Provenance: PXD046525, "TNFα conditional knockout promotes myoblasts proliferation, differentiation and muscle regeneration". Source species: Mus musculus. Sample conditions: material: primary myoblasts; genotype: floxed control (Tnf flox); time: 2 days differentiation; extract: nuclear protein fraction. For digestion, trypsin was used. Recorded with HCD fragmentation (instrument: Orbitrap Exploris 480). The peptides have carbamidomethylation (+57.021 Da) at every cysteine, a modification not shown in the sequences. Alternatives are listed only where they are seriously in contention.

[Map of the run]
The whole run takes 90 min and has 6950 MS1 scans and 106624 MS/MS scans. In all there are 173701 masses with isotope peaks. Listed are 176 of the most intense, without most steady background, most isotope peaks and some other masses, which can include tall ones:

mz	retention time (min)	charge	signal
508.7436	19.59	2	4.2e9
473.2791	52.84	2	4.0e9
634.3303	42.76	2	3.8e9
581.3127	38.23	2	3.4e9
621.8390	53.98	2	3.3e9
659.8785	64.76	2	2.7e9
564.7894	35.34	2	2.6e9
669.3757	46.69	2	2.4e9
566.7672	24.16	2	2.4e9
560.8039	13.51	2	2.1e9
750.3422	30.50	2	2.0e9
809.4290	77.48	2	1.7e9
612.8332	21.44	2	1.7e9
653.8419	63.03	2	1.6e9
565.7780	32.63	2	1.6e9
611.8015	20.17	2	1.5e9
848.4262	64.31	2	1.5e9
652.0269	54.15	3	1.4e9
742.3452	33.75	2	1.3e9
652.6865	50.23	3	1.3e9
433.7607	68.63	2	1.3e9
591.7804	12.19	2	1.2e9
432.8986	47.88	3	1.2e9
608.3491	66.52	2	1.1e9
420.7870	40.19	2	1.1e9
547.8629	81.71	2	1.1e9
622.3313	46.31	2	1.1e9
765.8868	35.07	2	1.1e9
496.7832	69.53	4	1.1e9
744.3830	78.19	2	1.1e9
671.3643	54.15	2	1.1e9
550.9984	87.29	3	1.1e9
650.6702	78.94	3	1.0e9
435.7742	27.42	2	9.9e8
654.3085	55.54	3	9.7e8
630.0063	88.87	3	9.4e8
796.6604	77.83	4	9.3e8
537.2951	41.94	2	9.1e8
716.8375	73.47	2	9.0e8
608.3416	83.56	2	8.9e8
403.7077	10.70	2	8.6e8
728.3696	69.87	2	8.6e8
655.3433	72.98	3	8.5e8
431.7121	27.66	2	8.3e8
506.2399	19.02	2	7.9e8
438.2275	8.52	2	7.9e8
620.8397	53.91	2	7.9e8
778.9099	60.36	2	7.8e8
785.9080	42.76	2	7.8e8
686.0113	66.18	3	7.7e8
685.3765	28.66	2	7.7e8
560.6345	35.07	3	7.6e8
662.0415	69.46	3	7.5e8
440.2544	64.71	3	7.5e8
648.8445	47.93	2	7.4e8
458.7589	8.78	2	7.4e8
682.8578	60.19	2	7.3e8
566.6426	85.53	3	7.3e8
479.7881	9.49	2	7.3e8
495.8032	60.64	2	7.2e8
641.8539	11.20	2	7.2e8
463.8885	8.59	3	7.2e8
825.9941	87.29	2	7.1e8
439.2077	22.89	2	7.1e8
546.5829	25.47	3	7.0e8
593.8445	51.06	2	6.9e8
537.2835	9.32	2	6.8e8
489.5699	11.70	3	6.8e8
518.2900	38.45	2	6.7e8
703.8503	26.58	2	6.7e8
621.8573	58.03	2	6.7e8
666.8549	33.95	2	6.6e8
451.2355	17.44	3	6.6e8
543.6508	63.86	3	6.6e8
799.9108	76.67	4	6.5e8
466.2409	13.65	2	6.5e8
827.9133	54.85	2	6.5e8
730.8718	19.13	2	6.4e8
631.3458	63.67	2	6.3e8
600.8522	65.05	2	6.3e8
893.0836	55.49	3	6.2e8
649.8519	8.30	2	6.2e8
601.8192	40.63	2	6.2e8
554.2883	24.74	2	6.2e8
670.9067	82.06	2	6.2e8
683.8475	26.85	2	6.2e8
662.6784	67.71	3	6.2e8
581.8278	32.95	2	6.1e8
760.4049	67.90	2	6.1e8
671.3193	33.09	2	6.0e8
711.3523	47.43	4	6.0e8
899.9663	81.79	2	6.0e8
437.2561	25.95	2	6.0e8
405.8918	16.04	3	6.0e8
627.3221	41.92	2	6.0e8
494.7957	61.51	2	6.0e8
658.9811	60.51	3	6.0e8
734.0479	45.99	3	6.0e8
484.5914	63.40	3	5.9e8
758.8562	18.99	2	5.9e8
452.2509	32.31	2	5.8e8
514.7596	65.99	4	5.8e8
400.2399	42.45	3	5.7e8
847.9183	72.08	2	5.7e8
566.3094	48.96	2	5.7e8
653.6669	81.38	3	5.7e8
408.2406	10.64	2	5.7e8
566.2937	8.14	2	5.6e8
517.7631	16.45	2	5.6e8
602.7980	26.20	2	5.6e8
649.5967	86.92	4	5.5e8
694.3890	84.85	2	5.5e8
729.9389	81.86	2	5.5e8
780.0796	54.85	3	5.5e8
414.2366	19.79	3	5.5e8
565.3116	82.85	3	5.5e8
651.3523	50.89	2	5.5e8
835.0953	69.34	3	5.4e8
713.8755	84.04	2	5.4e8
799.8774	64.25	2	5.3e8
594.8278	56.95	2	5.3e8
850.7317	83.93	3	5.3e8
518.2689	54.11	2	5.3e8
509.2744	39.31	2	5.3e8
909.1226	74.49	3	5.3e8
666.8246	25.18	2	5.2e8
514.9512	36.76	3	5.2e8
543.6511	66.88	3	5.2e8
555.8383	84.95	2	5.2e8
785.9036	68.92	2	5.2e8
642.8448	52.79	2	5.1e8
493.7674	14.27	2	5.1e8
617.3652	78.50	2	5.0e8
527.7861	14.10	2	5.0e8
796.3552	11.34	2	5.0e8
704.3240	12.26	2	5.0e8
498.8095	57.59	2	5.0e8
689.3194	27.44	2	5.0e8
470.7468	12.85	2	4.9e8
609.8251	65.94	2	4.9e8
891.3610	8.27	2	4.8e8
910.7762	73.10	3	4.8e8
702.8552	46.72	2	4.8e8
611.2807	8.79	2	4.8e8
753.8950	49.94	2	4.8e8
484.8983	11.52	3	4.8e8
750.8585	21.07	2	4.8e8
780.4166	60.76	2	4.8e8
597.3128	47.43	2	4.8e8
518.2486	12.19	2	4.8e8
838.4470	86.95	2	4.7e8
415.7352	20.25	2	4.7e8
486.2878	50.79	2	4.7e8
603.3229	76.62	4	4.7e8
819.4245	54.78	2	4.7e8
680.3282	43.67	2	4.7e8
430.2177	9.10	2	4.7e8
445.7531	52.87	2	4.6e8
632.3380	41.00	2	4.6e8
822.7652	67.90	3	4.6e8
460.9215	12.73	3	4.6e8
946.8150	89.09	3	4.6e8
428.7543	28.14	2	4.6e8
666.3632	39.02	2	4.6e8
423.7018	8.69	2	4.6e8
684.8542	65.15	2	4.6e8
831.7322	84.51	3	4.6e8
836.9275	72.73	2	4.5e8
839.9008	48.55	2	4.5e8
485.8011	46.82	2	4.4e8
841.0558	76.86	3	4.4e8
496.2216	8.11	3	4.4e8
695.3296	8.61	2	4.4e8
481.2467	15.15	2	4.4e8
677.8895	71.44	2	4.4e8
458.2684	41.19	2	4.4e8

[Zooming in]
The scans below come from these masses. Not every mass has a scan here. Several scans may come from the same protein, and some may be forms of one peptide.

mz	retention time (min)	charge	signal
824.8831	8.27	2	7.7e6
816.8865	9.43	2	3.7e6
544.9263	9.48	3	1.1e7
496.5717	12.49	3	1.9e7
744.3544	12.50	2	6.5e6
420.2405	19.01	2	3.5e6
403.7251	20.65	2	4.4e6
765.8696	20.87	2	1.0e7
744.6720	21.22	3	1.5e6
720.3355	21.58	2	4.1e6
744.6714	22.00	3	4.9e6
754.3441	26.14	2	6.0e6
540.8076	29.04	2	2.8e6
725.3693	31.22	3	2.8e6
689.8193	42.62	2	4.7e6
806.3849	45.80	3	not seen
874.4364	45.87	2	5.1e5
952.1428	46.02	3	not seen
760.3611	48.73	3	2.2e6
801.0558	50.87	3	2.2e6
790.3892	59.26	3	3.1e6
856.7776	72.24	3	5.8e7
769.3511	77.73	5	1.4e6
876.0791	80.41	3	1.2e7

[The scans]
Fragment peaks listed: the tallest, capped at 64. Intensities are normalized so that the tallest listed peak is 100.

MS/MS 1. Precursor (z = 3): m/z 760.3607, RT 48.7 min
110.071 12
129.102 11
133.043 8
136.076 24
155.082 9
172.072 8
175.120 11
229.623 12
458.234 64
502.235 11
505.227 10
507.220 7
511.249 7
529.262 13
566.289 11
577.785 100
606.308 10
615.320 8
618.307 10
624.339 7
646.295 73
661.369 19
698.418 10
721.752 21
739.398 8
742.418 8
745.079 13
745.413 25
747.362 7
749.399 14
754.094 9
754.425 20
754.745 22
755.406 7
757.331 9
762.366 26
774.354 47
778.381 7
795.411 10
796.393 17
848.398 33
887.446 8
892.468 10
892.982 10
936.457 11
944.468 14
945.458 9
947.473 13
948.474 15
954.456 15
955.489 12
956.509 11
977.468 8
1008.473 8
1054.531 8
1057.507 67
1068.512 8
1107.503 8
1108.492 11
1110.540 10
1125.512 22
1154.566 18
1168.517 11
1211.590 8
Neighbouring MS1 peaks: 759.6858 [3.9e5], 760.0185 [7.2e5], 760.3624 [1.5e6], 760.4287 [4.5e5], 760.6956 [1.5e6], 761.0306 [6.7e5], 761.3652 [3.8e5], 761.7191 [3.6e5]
Fragment ions:
577.785	y11^2
646.295	y6
1057.507	y10
458.234	y4
774.354	y7
1125.512	b13
1154.566	y11
944.468	y9
529.262	y10^2
229.623	y4^2
1108.492	b13-NH3
175.120	y1
606.308	y12^2
795.411	b9
155.082	int PG
757.331	y7-NH3
887.446	y8
977.468	y20^2
172.072	b2
1068.512	b12
1211.590	y12
1107.503	b13-H2O
507.220	b6-NH3
778.381	b9-NH3
511.249	int PGPTGT
Top hit: GNPGPTGTIGDTGPP(+15.99)GLQGMPGER - near certain, 99%
Source protein: Collagen alpha-2(V) chain (Col5a2, Q3U962)
Probably mixed in: VHSPSGALEECYVTEIDQDK, 3+, precursor 759.68. Ions: y4 505.227, y5 618.307, b8 749.399, y7 848.398, y8 947.473, y9 1110.540

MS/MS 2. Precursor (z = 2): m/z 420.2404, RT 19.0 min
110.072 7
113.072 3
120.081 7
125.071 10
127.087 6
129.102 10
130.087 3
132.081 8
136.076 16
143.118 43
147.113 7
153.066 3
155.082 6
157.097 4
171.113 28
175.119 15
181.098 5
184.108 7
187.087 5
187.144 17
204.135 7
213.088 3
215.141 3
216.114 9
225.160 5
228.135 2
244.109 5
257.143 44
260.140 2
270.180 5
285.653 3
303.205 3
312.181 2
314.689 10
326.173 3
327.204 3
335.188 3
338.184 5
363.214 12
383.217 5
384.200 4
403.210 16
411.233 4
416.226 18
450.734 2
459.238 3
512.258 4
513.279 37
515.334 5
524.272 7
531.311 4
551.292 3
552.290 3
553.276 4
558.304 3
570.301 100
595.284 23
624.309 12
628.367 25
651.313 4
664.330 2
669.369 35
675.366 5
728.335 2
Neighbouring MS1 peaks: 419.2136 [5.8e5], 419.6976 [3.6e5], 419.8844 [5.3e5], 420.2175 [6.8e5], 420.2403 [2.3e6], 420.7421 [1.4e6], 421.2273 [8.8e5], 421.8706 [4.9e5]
Fragment ions:
570.301	y6
257.143	y5^2
143.118	a2
513.279	y5
669.369	y7
171.113	b2
416.226	y4
175.119	y1
129.102	int VG-CO
155.082	int GP
127.087	int GP-CO
383.217	y8-NH3^2
270.180	b3
553.276	y6-NH3
157.097	int VG
411.233	parent-H2O^2
327.204	b4
335.188	y7^2
552.290	y6-H2O
285.653	y6^2
Top hit: GLVGPPGSR - near certain, 99%
Source protein: Collagen alpha-2(V) chain (Col5a2, Q3U962) (or a close relative)

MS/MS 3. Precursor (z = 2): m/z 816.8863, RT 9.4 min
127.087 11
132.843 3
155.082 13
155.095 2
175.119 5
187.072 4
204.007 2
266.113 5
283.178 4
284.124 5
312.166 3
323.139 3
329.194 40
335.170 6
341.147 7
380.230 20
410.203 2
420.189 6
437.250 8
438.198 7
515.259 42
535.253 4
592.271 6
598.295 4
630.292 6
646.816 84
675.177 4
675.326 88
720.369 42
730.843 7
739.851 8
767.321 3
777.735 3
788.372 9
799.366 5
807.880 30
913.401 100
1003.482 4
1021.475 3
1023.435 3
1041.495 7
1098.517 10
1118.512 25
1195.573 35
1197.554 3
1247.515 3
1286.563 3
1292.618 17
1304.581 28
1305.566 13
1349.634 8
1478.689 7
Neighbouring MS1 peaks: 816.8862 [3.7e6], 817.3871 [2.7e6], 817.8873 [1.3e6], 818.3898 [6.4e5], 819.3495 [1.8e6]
Fragment ions:
913.401	y9
675.326	y14^2
646.816	y13^2
515.259	y5
720.369	b8
329.194	y3
1195.573	y12
807.880	parent-H2O^2
1304.581	b14
1118.512	b12
380.230	int PPGK
1292.618	y13
155.082	b2
127.087	a2
1098.517	y11
788.372	y16^2
739.851	y15^2
437.250	int PGKPG
1349.634	y14
1041.495	y10
1478.689	y15
438.198	b5
730.843	y15-H2O^2
341.147	b4
592.271	b7
630.292	y6
420.189	b5-H2O
175.119	y1
284.124	b3
266.113	b3-H2O
1003.482	b11
535.253	b6
187.072	int EG
283.178	int PGK
598.295	y12^2
312.166	y3-NH3
1286.563	b14-H2O
323.139	b4-H2O
410.203	a5
Top hit: GPEGPPGKPGEDGEPGR - near certain, 99%
Source protein: Collagen alpha-2(V) chain (Col5a2, Q3U962)

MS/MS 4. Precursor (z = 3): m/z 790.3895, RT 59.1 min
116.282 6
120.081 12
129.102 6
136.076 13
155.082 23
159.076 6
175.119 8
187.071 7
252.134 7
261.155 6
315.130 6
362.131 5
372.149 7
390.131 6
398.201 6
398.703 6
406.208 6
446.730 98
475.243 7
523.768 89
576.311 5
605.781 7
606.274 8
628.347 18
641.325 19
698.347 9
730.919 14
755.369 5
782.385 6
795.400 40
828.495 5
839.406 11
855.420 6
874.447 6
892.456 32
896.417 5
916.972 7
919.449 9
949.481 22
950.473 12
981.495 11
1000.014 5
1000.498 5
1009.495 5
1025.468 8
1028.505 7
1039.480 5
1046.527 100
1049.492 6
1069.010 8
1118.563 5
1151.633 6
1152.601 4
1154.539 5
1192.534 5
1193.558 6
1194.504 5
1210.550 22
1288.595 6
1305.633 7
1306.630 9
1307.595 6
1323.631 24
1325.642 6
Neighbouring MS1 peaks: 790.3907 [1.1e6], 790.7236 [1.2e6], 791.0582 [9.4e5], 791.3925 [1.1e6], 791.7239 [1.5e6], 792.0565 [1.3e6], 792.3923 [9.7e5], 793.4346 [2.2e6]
Fragment ions:
1046.527	y12
446.730	y10^2
523.768	y12^2
795.400	y9
892.456	y10
1323.631	b14
155.082	int GP
949.481	y11
1210.550	b13
641.325	y7
120.081	imm. F
698.347	y8
1306.630	b14-H2O 13C
1025.468	b11
1305.633	b14-H2O
372.149	b4
475.243	y11^2
252.134	int GPP
187.071	b2
129.102	y1-H2O
406.208	int PGPPG
261.155	y3
874.447	y10-H2O
315.130	b3
159.076	a2
398.201	y9^2
1192.534	b13-H2O
Top hit: GEQGPPGPTGFQGLPGPPGPPGEGGK - very likely, 90%
Source protein: Collagen alpha-2(V) chain (Col5a2, Q3U962)

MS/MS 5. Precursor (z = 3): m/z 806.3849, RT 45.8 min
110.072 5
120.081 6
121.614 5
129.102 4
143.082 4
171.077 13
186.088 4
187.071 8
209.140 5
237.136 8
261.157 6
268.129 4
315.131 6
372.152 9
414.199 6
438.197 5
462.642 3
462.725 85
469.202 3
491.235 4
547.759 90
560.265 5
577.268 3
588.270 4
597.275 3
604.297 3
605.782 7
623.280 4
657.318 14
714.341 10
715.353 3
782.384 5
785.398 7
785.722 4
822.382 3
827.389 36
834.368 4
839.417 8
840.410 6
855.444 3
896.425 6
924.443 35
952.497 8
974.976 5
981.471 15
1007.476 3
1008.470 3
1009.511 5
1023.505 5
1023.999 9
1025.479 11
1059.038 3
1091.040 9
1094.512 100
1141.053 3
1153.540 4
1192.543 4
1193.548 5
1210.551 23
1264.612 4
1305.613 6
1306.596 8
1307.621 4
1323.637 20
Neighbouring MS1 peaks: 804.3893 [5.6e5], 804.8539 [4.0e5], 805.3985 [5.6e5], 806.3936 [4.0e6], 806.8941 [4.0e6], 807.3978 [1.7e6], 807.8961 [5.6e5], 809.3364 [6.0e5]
Relative to scan 4, the neutral mass is about 47.99 Da heavier. Shared peaks include scan 4's b2, b3, b4, b11, b13, b14 and y3. Moved by the same mass, divided by the ion's charge: scan 4's y12 to 1094.512, y12^2 to 547.759.
Fragment ions:
1094.512	y12
547.759	y12^2
462.725	y10^2
827.389	y9
924.443	y10
1210.551	b13
1323.637	b14
981.471	y11
657.318	y7
171.077	int P(+15.99)G
1025.479	b11
714.341	y8
1023.999	y22^2 13C
372.152	b4
1306.596	b14-NH3
187.071	b2
261.157	y3
1305.613	b14-H2O
315.131	b3
120.081	imm. F
840.410	y18-H2O^2
414.199	y9^2
1193.548	b13-H2O 13C
1023.505	y22^2
974.976	y21^2
560.265	y6
438.197	int P(+15.99)GPP(+15.99)G
1153.540	b12
491.235	y11^2
268.129	int P(+15.99)GP
186.088	int QG
1192.543	b13-H2O
1264.612	y14
129.102	y1-H2O
623.280	b7
143.082	int P(+15.99)G-CO
604.297	y13^2
469.202	b5
Top hit: GEQGPPGPTGFQGLP(+15.99)GPP(+15.99)GPP(+15.99)GEGGK - likely, 75%; else something else - long shot, 25%
Source protein: Collagen alpha-2(V) chain (Col5a2, Q3U962), if the peptide is right

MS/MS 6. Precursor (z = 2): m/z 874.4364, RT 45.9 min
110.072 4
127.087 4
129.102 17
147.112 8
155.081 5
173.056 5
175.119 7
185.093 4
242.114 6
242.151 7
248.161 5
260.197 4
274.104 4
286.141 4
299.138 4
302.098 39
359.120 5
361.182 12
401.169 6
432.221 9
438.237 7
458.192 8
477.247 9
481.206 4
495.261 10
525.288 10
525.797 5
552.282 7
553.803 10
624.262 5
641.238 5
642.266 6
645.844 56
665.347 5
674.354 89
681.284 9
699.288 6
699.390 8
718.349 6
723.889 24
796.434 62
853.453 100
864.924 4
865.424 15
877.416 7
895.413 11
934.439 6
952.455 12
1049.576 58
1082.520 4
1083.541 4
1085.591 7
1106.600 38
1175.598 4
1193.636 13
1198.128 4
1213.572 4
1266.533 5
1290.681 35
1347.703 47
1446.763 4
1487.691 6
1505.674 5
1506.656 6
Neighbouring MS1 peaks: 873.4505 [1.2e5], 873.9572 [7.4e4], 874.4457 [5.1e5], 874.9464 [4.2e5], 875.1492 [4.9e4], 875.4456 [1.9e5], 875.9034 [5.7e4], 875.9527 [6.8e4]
Fragment ions:
853.453	y9
674.354	y15^2
796.434	y8
1049.576	y11
645.844	y14^2
1347.703	y15
302.098	b3
1106.600	y12
1290.681	y14
723.889	y16^2
865.424	parent-H2O^2
1193.636	y13
361.182	y3
895.413	b10
553.803	y12^2
525.288	y11^2
681.284	b8-H2O
432.221	y4
458.192	b5
699.390	y7
175.119	y1
438.237	int PSGPV
242.151	int GLA
877.416	b10-H2O
401.169	b4
699.288	b8
642.266	b7
934.439	b11-H2O
242.114	int GPS
173.056	b2
624.262	b7-H2O
155.081	int GP
665.347	y15-H2O^2
286.141	int GEV
274.104	a3
127.087	int GP-CO
299.138	int GPSG
185.093	int PS
1446.763	y16
Top hit: DGEVGPSGPVGPPGLAGER - near certain, 99%
Source protein: Collagen alpha-2(V) chain (Col5a2, Q3U962)

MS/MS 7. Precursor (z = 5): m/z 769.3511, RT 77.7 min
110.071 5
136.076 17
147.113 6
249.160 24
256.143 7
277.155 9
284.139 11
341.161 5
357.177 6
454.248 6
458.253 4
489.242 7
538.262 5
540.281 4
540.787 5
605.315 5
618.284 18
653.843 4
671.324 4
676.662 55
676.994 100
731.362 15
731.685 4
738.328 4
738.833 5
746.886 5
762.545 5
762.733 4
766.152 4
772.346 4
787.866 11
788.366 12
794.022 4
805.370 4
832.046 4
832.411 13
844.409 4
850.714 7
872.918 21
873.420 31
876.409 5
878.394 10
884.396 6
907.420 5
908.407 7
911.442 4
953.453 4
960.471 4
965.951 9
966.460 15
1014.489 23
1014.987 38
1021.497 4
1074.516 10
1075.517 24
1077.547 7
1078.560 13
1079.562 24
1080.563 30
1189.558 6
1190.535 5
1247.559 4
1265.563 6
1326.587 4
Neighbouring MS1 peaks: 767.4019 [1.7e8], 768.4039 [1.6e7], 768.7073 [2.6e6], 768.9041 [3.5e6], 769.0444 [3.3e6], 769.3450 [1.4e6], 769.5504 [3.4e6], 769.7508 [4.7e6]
Fragment ions:
618.284	y5
731.362	y6
832.411	y7
788.366	y14-NH3^2
787.866	y14-H2O^2
850.714	b21^3
489.242	y4
884.396	b22^3
357.177	y6-H2O^2
1190.535	b19^2
110.071	imm. H
805.370	y20^3
794.022	b19^3
960.471	y8
Top hit: NHSHLHCDIGEEIQQWHEELGTMTQTLEEQGR - very likely, 90%
Source protein: Protein PML (Pml, Q60953)

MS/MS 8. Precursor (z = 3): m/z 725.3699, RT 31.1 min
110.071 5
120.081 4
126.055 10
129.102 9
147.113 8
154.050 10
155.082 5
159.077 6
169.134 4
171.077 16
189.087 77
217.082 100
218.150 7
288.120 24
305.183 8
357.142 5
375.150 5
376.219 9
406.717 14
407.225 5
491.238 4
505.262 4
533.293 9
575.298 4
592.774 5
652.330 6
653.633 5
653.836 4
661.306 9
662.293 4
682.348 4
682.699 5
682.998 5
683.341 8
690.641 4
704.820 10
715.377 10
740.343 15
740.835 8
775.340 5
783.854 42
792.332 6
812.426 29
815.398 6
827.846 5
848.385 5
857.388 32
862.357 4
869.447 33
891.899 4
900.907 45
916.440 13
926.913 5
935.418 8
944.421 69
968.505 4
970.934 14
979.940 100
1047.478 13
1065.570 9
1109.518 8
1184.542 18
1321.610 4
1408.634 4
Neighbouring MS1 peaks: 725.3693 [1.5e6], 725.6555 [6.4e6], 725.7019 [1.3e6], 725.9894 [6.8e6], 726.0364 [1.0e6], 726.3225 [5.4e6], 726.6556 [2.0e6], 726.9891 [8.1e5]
Fragment ions:
869.447	y9
812.426	y8
406.717	y8^2
715.377	y7
1065.570	y11
533.293	y11^2
1109.518	b13
815.398	b19^2
682.348	y15^2
653.836	y14^2
968.505	y10
Top hit: GAPGKDGEVGPSGPVGPP(+15.99)GLAGER - long shot, 35%; else something else - likely, 65%
Source protein: Collagen alpha-2(V) chain (Col5a2, Q3U962), if the peptide is right

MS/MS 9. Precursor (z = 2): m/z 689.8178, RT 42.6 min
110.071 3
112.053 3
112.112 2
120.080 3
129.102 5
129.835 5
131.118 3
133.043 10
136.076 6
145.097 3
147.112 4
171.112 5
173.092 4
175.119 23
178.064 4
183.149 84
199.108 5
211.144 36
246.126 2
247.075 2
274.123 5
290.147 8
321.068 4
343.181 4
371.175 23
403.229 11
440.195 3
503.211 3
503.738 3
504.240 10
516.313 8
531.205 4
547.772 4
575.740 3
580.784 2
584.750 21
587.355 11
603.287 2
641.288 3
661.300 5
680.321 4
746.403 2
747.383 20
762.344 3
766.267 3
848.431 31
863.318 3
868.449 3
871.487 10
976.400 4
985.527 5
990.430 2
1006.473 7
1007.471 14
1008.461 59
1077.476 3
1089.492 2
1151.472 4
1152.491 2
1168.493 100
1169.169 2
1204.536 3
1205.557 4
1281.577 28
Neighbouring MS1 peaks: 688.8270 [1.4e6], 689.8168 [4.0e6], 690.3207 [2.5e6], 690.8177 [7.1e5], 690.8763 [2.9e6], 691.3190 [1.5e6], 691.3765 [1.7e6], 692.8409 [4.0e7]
Fragment ions:
1168.493	y9
183.149	a2
1008.461	y8
211.144	b2
848.431	y7
1281.577	y10
175.119	y1
371.175	b3
584.750	y9^2
747.383	y6
587.355	y5
403.229	y3
133.043	imm. C(cam)
516.313	y4
290.147	y2
274.123	int LC
531.205	b4
321.068	int CC
1151.472	y9-NH3
976.400	b8
343.181	a3
575.740	y9-H2O^2
641.288	y10^2
863.318	b7
503.211	a4
246.126	int LC-CO
1089.492	b9
Top hit: PLCCTCALLDR - near certain, 99%
Source protein: Protein PML (Pml, Q60953)

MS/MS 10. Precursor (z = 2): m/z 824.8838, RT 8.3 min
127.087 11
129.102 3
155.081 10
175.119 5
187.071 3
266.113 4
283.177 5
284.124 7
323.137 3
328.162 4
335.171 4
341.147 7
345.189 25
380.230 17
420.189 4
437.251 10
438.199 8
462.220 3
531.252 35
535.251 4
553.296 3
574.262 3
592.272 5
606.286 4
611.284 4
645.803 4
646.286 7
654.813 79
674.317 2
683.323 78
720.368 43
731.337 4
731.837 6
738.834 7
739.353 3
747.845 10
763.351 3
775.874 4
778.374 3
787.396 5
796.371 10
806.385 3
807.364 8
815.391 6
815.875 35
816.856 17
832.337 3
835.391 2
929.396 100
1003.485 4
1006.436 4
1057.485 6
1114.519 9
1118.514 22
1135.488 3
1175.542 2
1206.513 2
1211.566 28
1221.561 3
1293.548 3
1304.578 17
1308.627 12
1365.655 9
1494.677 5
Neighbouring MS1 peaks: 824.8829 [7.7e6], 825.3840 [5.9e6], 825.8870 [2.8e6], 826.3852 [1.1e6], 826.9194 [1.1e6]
Compared with scan 3, the neutral mass is about 15.99 Da heavier. Recurring here: scan 3's b5, b6, b7, b8, b11, b12, b14 and y1. Shifted by that mass: that scan's y3 to 345.189, y5 to 531.252, y9 to 929.396, y10 to 1057.485, y11 to 1114.519.
Fragment ions:
929.396	y9
654.813	y13^2
683.323	y14^2
720.368	b8
815.875	parent-H2O^2
531.252	y5
1211.566	y12
345.189	y3
1118.514	b12
1304.578	b14
380.230	int PPGK
1308.627	y13
127.087	a2
155.081	b2
437.251	int PGKPG
747.845	y15^2
796.371	y16^2
1114.519	y11
438.199	b5
284.124	b3
738.834	y15-H2O^2
341.147	b4
1057.485	y10
592.272	b7
1494.677	y15
175.119	y1
283.177	int PGK
420.189	b5-H2O
266.113	b3-H2O
606.286	y12^2
328.162	y3-NH3
1003.485	b11
535.251	b6
645.803	y13-H2O^2
323.137	b4-H2O
832.337	y8
187.071	int EG
574.262	b7-H2O
1175.542	b13
674.317	y14-H2O^2
Top hit: GPEGPPGKPGEDGEP(+15.99)GR - likely, 75%; else something else - long shot, 25%
Source protein: Collagen alpha-2(V) chain (Col5a2, Q3U962), if the peptide is right

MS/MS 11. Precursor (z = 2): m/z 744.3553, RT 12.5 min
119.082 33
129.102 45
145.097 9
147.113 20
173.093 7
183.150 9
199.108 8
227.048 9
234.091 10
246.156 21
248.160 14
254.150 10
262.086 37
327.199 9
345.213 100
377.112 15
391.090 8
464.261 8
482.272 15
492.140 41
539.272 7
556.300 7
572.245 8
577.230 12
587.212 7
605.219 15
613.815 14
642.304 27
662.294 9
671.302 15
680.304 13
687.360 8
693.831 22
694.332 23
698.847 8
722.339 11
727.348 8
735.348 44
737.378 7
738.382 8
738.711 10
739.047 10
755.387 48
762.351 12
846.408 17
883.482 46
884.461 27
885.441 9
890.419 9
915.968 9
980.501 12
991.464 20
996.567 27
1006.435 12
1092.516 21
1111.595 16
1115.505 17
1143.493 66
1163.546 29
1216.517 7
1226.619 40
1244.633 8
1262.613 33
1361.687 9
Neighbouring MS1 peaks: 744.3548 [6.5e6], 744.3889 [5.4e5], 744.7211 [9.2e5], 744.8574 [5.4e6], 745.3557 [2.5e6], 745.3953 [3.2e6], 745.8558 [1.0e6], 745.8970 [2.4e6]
Fragment ions:
345.213	y3
1143.493	b9
755.387	y6
883.482	y7
129.102	y1-H2O
735.348	parent-H2O^2
492.140	b4
1226.619	y10
262.086	b2
996.567	y8
642.304	y5
694.332	y11^2 13C
693.831	y11^2
147.113	y1
1115.505	a9
846.408	b7
1111.595	y9
377.112	b3
671.302	b11^2
482.272	y4
605.219	b5
248.160	y2
613.815	y10^2
577.230	a5
1006.435	b8
234.091	a2
327.199	y3-H2O
662.294	b11-H2O^2
464.261	y4-H2O
572.245	b9^2
199.108	int PT
391.090	int CDD
587.212	b5-H2O
556.300	y9^2
539.272	int KLCH
737.378	y6-H2O
Top hit: TCDDLKLCHPTK - near certain, 99%
Source protein: Collagen alpha-2(V) chain (Col5a2, Q3U962)

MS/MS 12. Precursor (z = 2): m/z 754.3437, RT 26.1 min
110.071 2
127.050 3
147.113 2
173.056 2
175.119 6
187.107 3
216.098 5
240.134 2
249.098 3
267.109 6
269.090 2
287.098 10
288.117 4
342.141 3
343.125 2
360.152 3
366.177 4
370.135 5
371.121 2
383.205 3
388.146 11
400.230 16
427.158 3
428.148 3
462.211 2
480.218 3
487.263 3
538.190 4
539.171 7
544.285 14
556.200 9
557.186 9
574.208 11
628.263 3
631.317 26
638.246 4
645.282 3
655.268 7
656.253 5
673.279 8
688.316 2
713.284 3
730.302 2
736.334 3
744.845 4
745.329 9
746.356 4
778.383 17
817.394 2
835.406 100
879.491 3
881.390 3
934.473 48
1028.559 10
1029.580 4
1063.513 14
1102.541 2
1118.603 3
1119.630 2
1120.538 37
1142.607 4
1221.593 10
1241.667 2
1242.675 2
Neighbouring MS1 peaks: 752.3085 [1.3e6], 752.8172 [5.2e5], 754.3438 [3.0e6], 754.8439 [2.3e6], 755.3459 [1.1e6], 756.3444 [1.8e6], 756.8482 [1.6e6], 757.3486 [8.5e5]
Fragment ions:
835.406	y9
934.473	y10
1120.538	y12
631.317	y7
778.383	y8
400.230	y4
1063.513	y11
544.285	y6
574.208	b6
388.146	b4
287.098	b3
1221.593	y13
557.186	b6-NH3
556.200	b6-H2O
673.279	b7
655.268	b7-H2O
175.119	y1
656.253	b7-NH3
370.135	b4-H2O
216.098	int NT
288.117	int TGE
487.263	y5
427.158	b5-H2O
645.282	a7
360.152	a4
383.205	y4-NH3
730.302	b8
688.316	y15-NH3^2
817.394	y9-H2O
173.056	b2
269.090	b3-H2O
371.121	b4-NH3
Top hit: N(+0.98)GNTGEVGFSGSPGAR - very likely, 95%
Source protein: Collagen alpha-2(V) chain (Col5a2, Q3U962)

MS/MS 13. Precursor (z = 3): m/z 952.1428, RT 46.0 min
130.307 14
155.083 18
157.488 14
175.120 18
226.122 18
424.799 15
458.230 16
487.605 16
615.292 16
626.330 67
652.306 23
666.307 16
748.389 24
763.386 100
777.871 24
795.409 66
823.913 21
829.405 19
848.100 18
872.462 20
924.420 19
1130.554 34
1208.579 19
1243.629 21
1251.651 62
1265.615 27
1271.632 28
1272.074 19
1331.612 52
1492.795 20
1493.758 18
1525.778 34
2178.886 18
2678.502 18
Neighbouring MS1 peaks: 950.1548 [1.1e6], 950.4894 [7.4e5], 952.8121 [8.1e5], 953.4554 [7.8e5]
Fragment ions:
626.330	y13^2
795.409	y17^2
1251.651	y13
1271.632	y29^2
1265.615	b16
823.913	y18^2
872.462	y9
1208.579	b15
175.120	y1
155.083	b2
Top hit: GPTGSAGTSGPPGLAGPPGSPGPQGSTGPQGIR - toss-up, 60%; else something else - toss-up, 40%
Source protein: Collagen alpha-2(V) chain (Col5a2, Q3U962), if the peptide is right

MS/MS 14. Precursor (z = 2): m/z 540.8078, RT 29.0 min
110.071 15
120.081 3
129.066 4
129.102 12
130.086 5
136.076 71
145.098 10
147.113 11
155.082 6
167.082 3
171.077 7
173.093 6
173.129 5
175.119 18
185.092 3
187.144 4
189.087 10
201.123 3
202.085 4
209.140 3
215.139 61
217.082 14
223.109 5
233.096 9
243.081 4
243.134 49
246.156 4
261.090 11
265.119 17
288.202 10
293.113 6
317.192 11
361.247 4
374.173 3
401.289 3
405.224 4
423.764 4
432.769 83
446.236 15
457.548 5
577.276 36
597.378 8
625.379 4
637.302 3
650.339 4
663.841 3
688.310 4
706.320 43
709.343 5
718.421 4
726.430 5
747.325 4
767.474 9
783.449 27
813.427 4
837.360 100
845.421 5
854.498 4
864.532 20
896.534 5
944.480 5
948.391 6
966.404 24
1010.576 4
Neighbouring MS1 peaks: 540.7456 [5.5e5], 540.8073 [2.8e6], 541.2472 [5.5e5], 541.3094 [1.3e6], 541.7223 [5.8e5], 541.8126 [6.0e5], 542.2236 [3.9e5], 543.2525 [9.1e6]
Fragment ions:
432.769	y8^2
864.532	y8
110.071	imm. H
217.082	b2
129.102	y1-H2O
147.113	y1
189.087	a2
767.474	y7
597.378	y5
130.086	y1-NH3
423.764	y8-H2O^2
361.247	y3
405.224	int PGIH
Top hit: TDPGIHVTLK - near certain, 99%
Source protein: Collagen alpha-2(V) chain (Col5a2, Q3U962)
Probably mixed in: LEMEMEAAR, 2+, precursor 540.25. Ions: y1 175.119, b2 243.134, y2 246.156, y3 317.192, b3 374.173, y4 446.236, y5 577.276, y6 706.320, y7 837.360, y8 966.404

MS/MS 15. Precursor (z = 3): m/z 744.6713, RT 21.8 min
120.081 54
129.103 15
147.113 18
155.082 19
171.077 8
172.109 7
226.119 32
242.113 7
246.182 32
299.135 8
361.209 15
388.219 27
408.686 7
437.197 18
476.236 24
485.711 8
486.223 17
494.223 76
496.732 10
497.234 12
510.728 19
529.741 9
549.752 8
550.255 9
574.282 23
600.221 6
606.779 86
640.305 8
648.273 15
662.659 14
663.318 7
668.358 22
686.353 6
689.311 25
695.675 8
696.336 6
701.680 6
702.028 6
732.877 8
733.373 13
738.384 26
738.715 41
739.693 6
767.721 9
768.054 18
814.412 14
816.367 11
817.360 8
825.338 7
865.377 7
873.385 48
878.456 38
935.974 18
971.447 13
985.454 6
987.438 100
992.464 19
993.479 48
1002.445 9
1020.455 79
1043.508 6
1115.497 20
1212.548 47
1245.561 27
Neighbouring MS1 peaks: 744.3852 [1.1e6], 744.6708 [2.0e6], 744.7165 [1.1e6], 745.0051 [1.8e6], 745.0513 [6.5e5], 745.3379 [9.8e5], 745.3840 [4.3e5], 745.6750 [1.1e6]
Fragment ions: nothing assigned
Top hit: no reliable match

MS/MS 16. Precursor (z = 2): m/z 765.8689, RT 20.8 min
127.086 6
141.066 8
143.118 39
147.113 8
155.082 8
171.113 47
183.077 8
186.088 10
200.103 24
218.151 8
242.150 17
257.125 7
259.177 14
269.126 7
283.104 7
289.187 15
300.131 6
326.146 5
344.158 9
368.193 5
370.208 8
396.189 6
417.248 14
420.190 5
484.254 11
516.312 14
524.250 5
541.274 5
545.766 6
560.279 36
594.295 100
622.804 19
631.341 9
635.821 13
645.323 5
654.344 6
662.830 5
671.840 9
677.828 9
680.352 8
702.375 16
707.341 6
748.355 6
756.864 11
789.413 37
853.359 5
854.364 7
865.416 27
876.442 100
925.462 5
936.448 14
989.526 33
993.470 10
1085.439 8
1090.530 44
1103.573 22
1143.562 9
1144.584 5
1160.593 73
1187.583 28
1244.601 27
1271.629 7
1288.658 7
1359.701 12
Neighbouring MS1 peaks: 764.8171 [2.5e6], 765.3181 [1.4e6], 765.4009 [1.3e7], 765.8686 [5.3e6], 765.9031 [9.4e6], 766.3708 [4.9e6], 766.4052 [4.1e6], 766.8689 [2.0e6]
Fragment ions:
594.295	y13^2
1090.530	y12
560.279	y6
1187.583	y13
865.416	y9
1244.601	y14
622.804	y14^2
936.448	y10
756.864	parent-H2O^2
993.470	y11
344.158	b4
677.828	y15-H2O^2
141.066	b2-H2O
269.126	b3-H2O
707.341	y7
545.766	y12^2
326.146	b4-H2O
Top hit: GTQGPPGATGFP(+15.99)GSAGR - likely, 70%; else something else - long shot, 30%
Source protein: Collagen alpha-2(V) chain (Col5a2, Q3U962), if the peptide is right

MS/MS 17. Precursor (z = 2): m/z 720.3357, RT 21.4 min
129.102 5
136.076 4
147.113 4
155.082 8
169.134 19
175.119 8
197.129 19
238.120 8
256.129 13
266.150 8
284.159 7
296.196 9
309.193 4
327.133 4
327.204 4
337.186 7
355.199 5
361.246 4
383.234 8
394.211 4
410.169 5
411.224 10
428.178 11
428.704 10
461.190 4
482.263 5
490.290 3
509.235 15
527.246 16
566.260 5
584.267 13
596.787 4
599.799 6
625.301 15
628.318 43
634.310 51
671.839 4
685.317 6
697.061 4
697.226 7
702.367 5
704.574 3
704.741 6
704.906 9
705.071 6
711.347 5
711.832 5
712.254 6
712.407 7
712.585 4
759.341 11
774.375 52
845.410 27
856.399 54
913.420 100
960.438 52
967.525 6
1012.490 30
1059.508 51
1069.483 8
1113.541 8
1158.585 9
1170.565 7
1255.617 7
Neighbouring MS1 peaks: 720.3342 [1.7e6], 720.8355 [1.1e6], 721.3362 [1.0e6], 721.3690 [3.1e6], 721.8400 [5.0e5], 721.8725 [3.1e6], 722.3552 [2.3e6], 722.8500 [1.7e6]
Fragment ions:
913.420	y9
856.399	y8
634.310	y13^2
1012.490	y10
527.246	b6
625.301	y13-H2O^2
509.235	b6-H2O
584.267	b7
256.129	int PGT
759.341	y7
428.178	b5
428.704	y8^2
238.120	int PGT-H2O
175.119	y1
155.082	int PG
1113.541	y11
1170.565	y12
355.199	int PGTV
566.260	b7-H2O
410.169	b5-H2O
327.133	b4
Top hit: GDPGTVGPPGPM(+15.99)GER - near certain, 98%
Source protein: Collagen alpha-2(V) chain (Col5a2, Q3U962)

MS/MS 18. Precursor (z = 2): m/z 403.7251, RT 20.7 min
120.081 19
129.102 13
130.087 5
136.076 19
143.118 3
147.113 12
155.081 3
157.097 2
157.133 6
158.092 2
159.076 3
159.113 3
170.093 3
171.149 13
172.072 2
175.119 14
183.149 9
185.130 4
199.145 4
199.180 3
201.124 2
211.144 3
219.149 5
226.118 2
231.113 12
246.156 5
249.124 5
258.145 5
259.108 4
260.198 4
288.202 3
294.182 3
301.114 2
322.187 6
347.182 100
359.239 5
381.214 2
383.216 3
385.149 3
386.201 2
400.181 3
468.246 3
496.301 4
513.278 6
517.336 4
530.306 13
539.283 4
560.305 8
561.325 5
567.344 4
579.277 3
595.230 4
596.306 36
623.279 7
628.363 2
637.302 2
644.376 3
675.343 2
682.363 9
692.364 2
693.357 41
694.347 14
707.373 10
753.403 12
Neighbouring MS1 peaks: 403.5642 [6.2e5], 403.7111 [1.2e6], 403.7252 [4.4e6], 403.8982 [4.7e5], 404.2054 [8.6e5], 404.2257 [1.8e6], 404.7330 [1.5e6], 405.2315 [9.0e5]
Fragment ions:
347.182	y7^2
693.357	y7
596.306	y6
120.081	imm. F
129.102	y1-H2O
147.113	y1
183.149	a2
130.087	y1-NH3
539.283	y5
211.144	b2
159.076	int AS
579.277	y6-NH3
468.246	y4
155.081	int PG
294.182	y2
400.181	int PGASS
675.343	y7-H2O
226.118	int PGA
381.214	y3
Top hit: IPGASSFK - near certain, 99%
Source protein: Protein PML (Pml, Q60953)

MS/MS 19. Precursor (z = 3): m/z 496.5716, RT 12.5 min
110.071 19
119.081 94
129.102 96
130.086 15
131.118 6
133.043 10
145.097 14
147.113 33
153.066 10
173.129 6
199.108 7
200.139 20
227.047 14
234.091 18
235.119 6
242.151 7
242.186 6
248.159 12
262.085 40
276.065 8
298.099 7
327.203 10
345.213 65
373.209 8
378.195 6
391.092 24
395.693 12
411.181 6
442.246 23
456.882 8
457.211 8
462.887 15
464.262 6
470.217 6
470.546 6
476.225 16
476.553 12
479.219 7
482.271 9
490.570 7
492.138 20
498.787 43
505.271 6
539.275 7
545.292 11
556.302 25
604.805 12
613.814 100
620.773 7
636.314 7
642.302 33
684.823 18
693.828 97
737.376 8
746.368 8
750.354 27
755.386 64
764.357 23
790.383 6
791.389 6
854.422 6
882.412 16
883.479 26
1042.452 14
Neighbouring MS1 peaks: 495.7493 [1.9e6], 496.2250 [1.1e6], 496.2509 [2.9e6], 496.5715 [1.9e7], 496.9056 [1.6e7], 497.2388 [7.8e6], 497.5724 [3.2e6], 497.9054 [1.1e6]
The same neutral mass as scan 11, in a different charge state and at about the same time. The peaks in common include scan 11's y3, y4, y5, y6, y7, y9^2, y10^2 and y11^2.
Fragment ions:
613.814	y10^2
693.828	y11^2
129.102	y1-H2O
345.213	y3
755.386	y6
498.787	y8^2
262.085	b2
147.113	y1
642.302	y5
883.479	y7
556.302	y9^2
391.092	int CDD
442.246	y7^2
492.138	b4
110.071	imm. H
684.823	y11-H2O^2
234.091	a2
130.086	y1-NH3
462.887	y11^3
604.805	y10-H2O^2
248.159	y2
133.043	imm. C(cam)
327.203	y3-H2O
482.271	y4
737.376	y6-H2O
276.065	int CD
539.275	int KLCH
199.108	int PT
620.773	b10^2
490.570	parent-H2O^3
298.099	int CH
378.195	y6^2
242.186	int LK
411.181	int LCH
464.262	y4-H2O
235.119	int HP
Top hit: TCDDLKLCHPTK - near certain, 99%
Source protein: Collagen alpha-2(V) chain (Col5a2, Q3U962)

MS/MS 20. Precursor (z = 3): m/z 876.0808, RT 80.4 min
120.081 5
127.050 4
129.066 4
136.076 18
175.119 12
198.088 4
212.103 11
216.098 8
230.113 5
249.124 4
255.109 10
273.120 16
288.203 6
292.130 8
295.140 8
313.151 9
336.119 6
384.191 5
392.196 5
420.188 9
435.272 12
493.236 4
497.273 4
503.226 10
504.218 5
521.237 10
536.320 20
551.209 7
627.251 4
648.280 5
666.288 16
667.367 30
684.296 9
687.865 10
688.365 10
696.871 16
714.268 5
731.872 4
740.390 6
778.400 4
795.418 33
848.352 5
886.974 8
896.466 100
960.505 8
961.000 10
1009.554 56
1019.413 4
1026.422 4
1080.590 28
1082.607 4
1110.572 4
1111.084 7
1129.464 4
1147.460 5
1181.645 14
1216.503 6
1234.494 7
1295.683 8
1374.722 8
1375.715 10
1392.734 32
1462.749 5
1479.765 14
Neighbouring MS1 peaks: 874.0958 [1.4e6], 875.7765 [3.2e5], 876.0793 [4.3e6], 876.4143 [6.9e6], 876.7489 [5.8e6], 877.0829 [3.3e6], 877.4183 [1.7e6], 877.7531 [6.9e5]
Fragment ions:
896.466	y7
1009.554	y8
795.418	y6
1392.734	y12
667.367	y5
1080.590	y9
536.320	y4
136.076	imm. Y
273.120	b3
666.288	b6-H2O
696.871	y12^2
1181.645	y10
1479.765	y13
435.272	y3
175.119	y1
212.103	int PN
1375.715	y12-NH3
521.237	b5
255.109	b3-H2O
688.365	y12-NH3^2
503.226	b5-H2O
687.865	y12-H2O^2
420.188	b4
684.296	b6
313.151	int QSP
295.140	int QSP-H2O
292.130	int YQ
1295.683	y11
1374.722	y12-H2O
216.098	int SQ
1234.494	b11
336.119	int YGD
288.203	y2
740.390	y13^2
1216.503	b11-H2O
1147.460	b10
120.081	imm. F
384.191	int PNTA
230.113	int TQ
392.196	a4
1462.749	y13-NH3
731.872	y13-NH3^2
778.400	y6-NH3
1019.413	b9
249.124	int FT
497.273	int PNTAI
1129.464	b10-H2O
127.050	b2-H2O
198.088	int SQ-H2O
Top hit: GSQFTYGDYQSPNTAITQMTFLR - near certain, 99%
Source protein: Collagen alpha-2(V) chain (Col5a2, Q3U962)

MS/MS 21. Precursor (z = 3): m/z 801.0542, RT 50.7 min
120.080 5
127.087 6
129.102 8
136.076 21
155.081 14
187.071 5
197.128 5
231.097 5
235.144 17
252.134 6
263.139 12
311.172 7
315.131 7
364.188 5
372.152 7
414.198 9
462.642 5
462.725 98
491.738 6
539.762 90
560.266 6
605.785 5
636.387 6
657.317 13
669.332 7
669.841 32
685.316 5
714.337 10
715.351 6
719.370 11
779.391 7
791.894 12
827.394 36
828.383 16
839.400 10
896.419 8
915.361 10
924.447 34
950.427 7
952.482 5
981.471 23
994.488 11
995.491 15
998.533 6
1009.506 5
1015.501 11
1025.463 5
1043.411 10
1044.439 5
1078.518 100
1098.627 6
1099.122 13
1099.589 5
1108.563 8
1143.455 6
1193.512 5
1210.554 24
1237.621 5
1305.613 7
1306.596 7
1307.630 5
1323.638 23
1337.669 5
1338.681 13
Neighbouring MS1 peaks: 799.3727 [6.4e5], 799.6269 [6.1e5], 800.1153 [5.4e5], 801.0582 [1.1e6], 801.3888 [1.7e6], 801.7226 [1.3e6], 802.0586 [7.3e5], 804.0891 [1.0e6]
Fragment ions:
1078.518	y12
462.725	y10^2
539.762	y12^2
827.394	y9
924.447	y10
1210.554	b13
981.471	y11
1323.638	b14
155.081	int GP
657.317	y7
1015.501	y22^2
714.337	y8
414.198	y9^2
129.102	y1-H2O
1305.613	b14-H2O
1306.596	b14-NH3
315.131	b3
372.152	b4
127.087	int GP-CO
560.266	y6
252.134	int GPP
187.071	b2
1025.463	b11
1193.512	b13-NH3
120.080	imm. F
Top hit: GEQGPPGPTGFQGLPGPP(+15.99)GPP(+15.99)GEGGK - toss-up, 40%; else something else - toss-up, 60%
Source protein: Collagen alpha-2(V) chain (Col5a2, Q3U962), if the peptide is right

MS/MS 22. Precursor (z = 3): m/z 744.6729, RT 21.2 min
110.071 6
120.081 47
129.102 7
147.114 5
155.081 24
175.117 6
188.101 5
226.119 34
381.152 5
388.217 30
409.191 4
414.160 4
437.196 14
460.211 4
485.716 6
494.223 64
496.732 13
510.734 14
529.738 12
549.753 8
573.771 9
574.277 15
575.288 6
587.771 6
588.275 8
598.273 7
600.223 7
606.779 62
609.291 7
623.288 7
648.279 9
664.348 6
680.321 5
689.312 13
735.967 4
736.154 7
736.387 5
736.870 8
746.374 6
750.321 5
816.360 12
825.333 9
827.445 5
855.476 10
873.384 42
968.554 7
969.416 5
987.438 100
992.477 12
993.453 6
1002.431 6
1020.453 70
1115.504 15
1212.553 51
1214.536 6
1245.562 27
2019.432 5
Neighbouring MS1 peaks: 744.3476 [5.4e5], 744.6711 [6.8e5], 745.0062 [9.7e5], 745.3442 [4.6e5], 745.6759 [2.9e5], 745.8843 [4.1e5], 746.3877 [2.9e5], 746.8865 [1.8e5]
Fragment ions: nothing assigned
Top hit: unassigned

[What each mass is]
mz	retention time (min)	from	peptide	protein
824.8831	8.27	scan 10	GPEGPPGKPGEDGEP(+15.99)GR (uncertain)	Col5a2, if the peptide is right
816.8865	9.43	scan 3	GPEGPPGKPGEDGEPGR	Col5a2
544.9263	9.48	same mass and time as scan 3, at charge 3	GPEGPPGKPGEDGEPGR	Col5a2
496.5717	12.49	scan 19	TCDDLKLCHPTK	Col5a2
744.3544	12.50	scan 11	TCDDLKLCHPTK	Col5a2
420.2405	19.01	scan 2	GLVGPPGSR	Col5a2 (or a close relative)
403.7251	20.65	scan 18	IPGASSFK	Pml
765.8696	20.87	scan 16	GTQGPPGATGFP(+15.99)GSAGR (uncertain)	Col5a2, if the peptide is right
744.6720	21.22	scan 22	no label	-
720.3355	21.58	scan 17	GDPGTVGPPGPM(+15.99)GER	Col5a2
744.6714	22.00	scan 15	no label	-
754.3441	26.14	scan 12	N(+0.98)GNTGEVGFSGSPGAR	Col5a2
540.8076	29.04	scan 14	TDPGIHVTLK	Col5a2
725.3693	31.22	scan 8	GAPGKDGEVGPSGPVGPP(+15.99)GLAGER (only a guess)	Col5a2, if the peptide is right
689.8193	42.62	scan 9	PLCCTCALLDR	Pml
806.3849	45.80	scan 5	GEQGPPGPTGFQGLP(+15.99)GPP(+15.99)GPP(+15.99)GEGGK (uncertain)	Col5a2, if the peptide is right
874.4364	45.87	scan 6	DGEVGPSGPVGPPGLAGER	Col5a2
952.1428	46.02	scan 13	GPTGSAGTSGPPGLAGPPGSPGPQGSTGPQGIR (uncertain)	Col5a2, if the peptide is right
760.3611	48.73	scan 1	GNPGPTGTIGDTGPP(+15.99)GLQGMPGER	Col5a2
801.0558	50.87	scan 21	GEQGPPGPTGFQGLPGPP(+15.99)GPP(+15.99)GEGGK (only a guess)	Col5a2, if the peptide is right
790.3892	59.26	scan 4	GEQGPPGPTGFQGLPGPPGPPGEGGK	Col5a2
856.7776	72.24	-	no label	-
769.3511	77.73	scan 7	NHSHLHCDIGEEIQQWHEELGTMTQTLEEQGR	Pml
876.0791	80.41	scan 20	GSQFTYGDYQSPNTAITQMTFLR	Col5a2

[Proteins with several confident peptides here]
- Scans 1, 2, 3, 4, 6, 11, 12, 14, 17, 19 and 20: 10 peptides of Collagen alpha-2(V) chain (Col5a2, Q3U962). These scans cover residues 253-285, 505-519, 645-689, 742-765, 820-828, 1262-1271, 1293-1304 and 1367-1389 of its 1497 residues. 1 of the peptides could also come from a close relative. Scans 5, 8, 10, 13, 16 and 21 may belong here too.
- Scans 7, 9 and 18: 3 peptides of Protein PML (Pml, Q60953). These scans cover residues 214-256 and 727-734 of its 885 residues.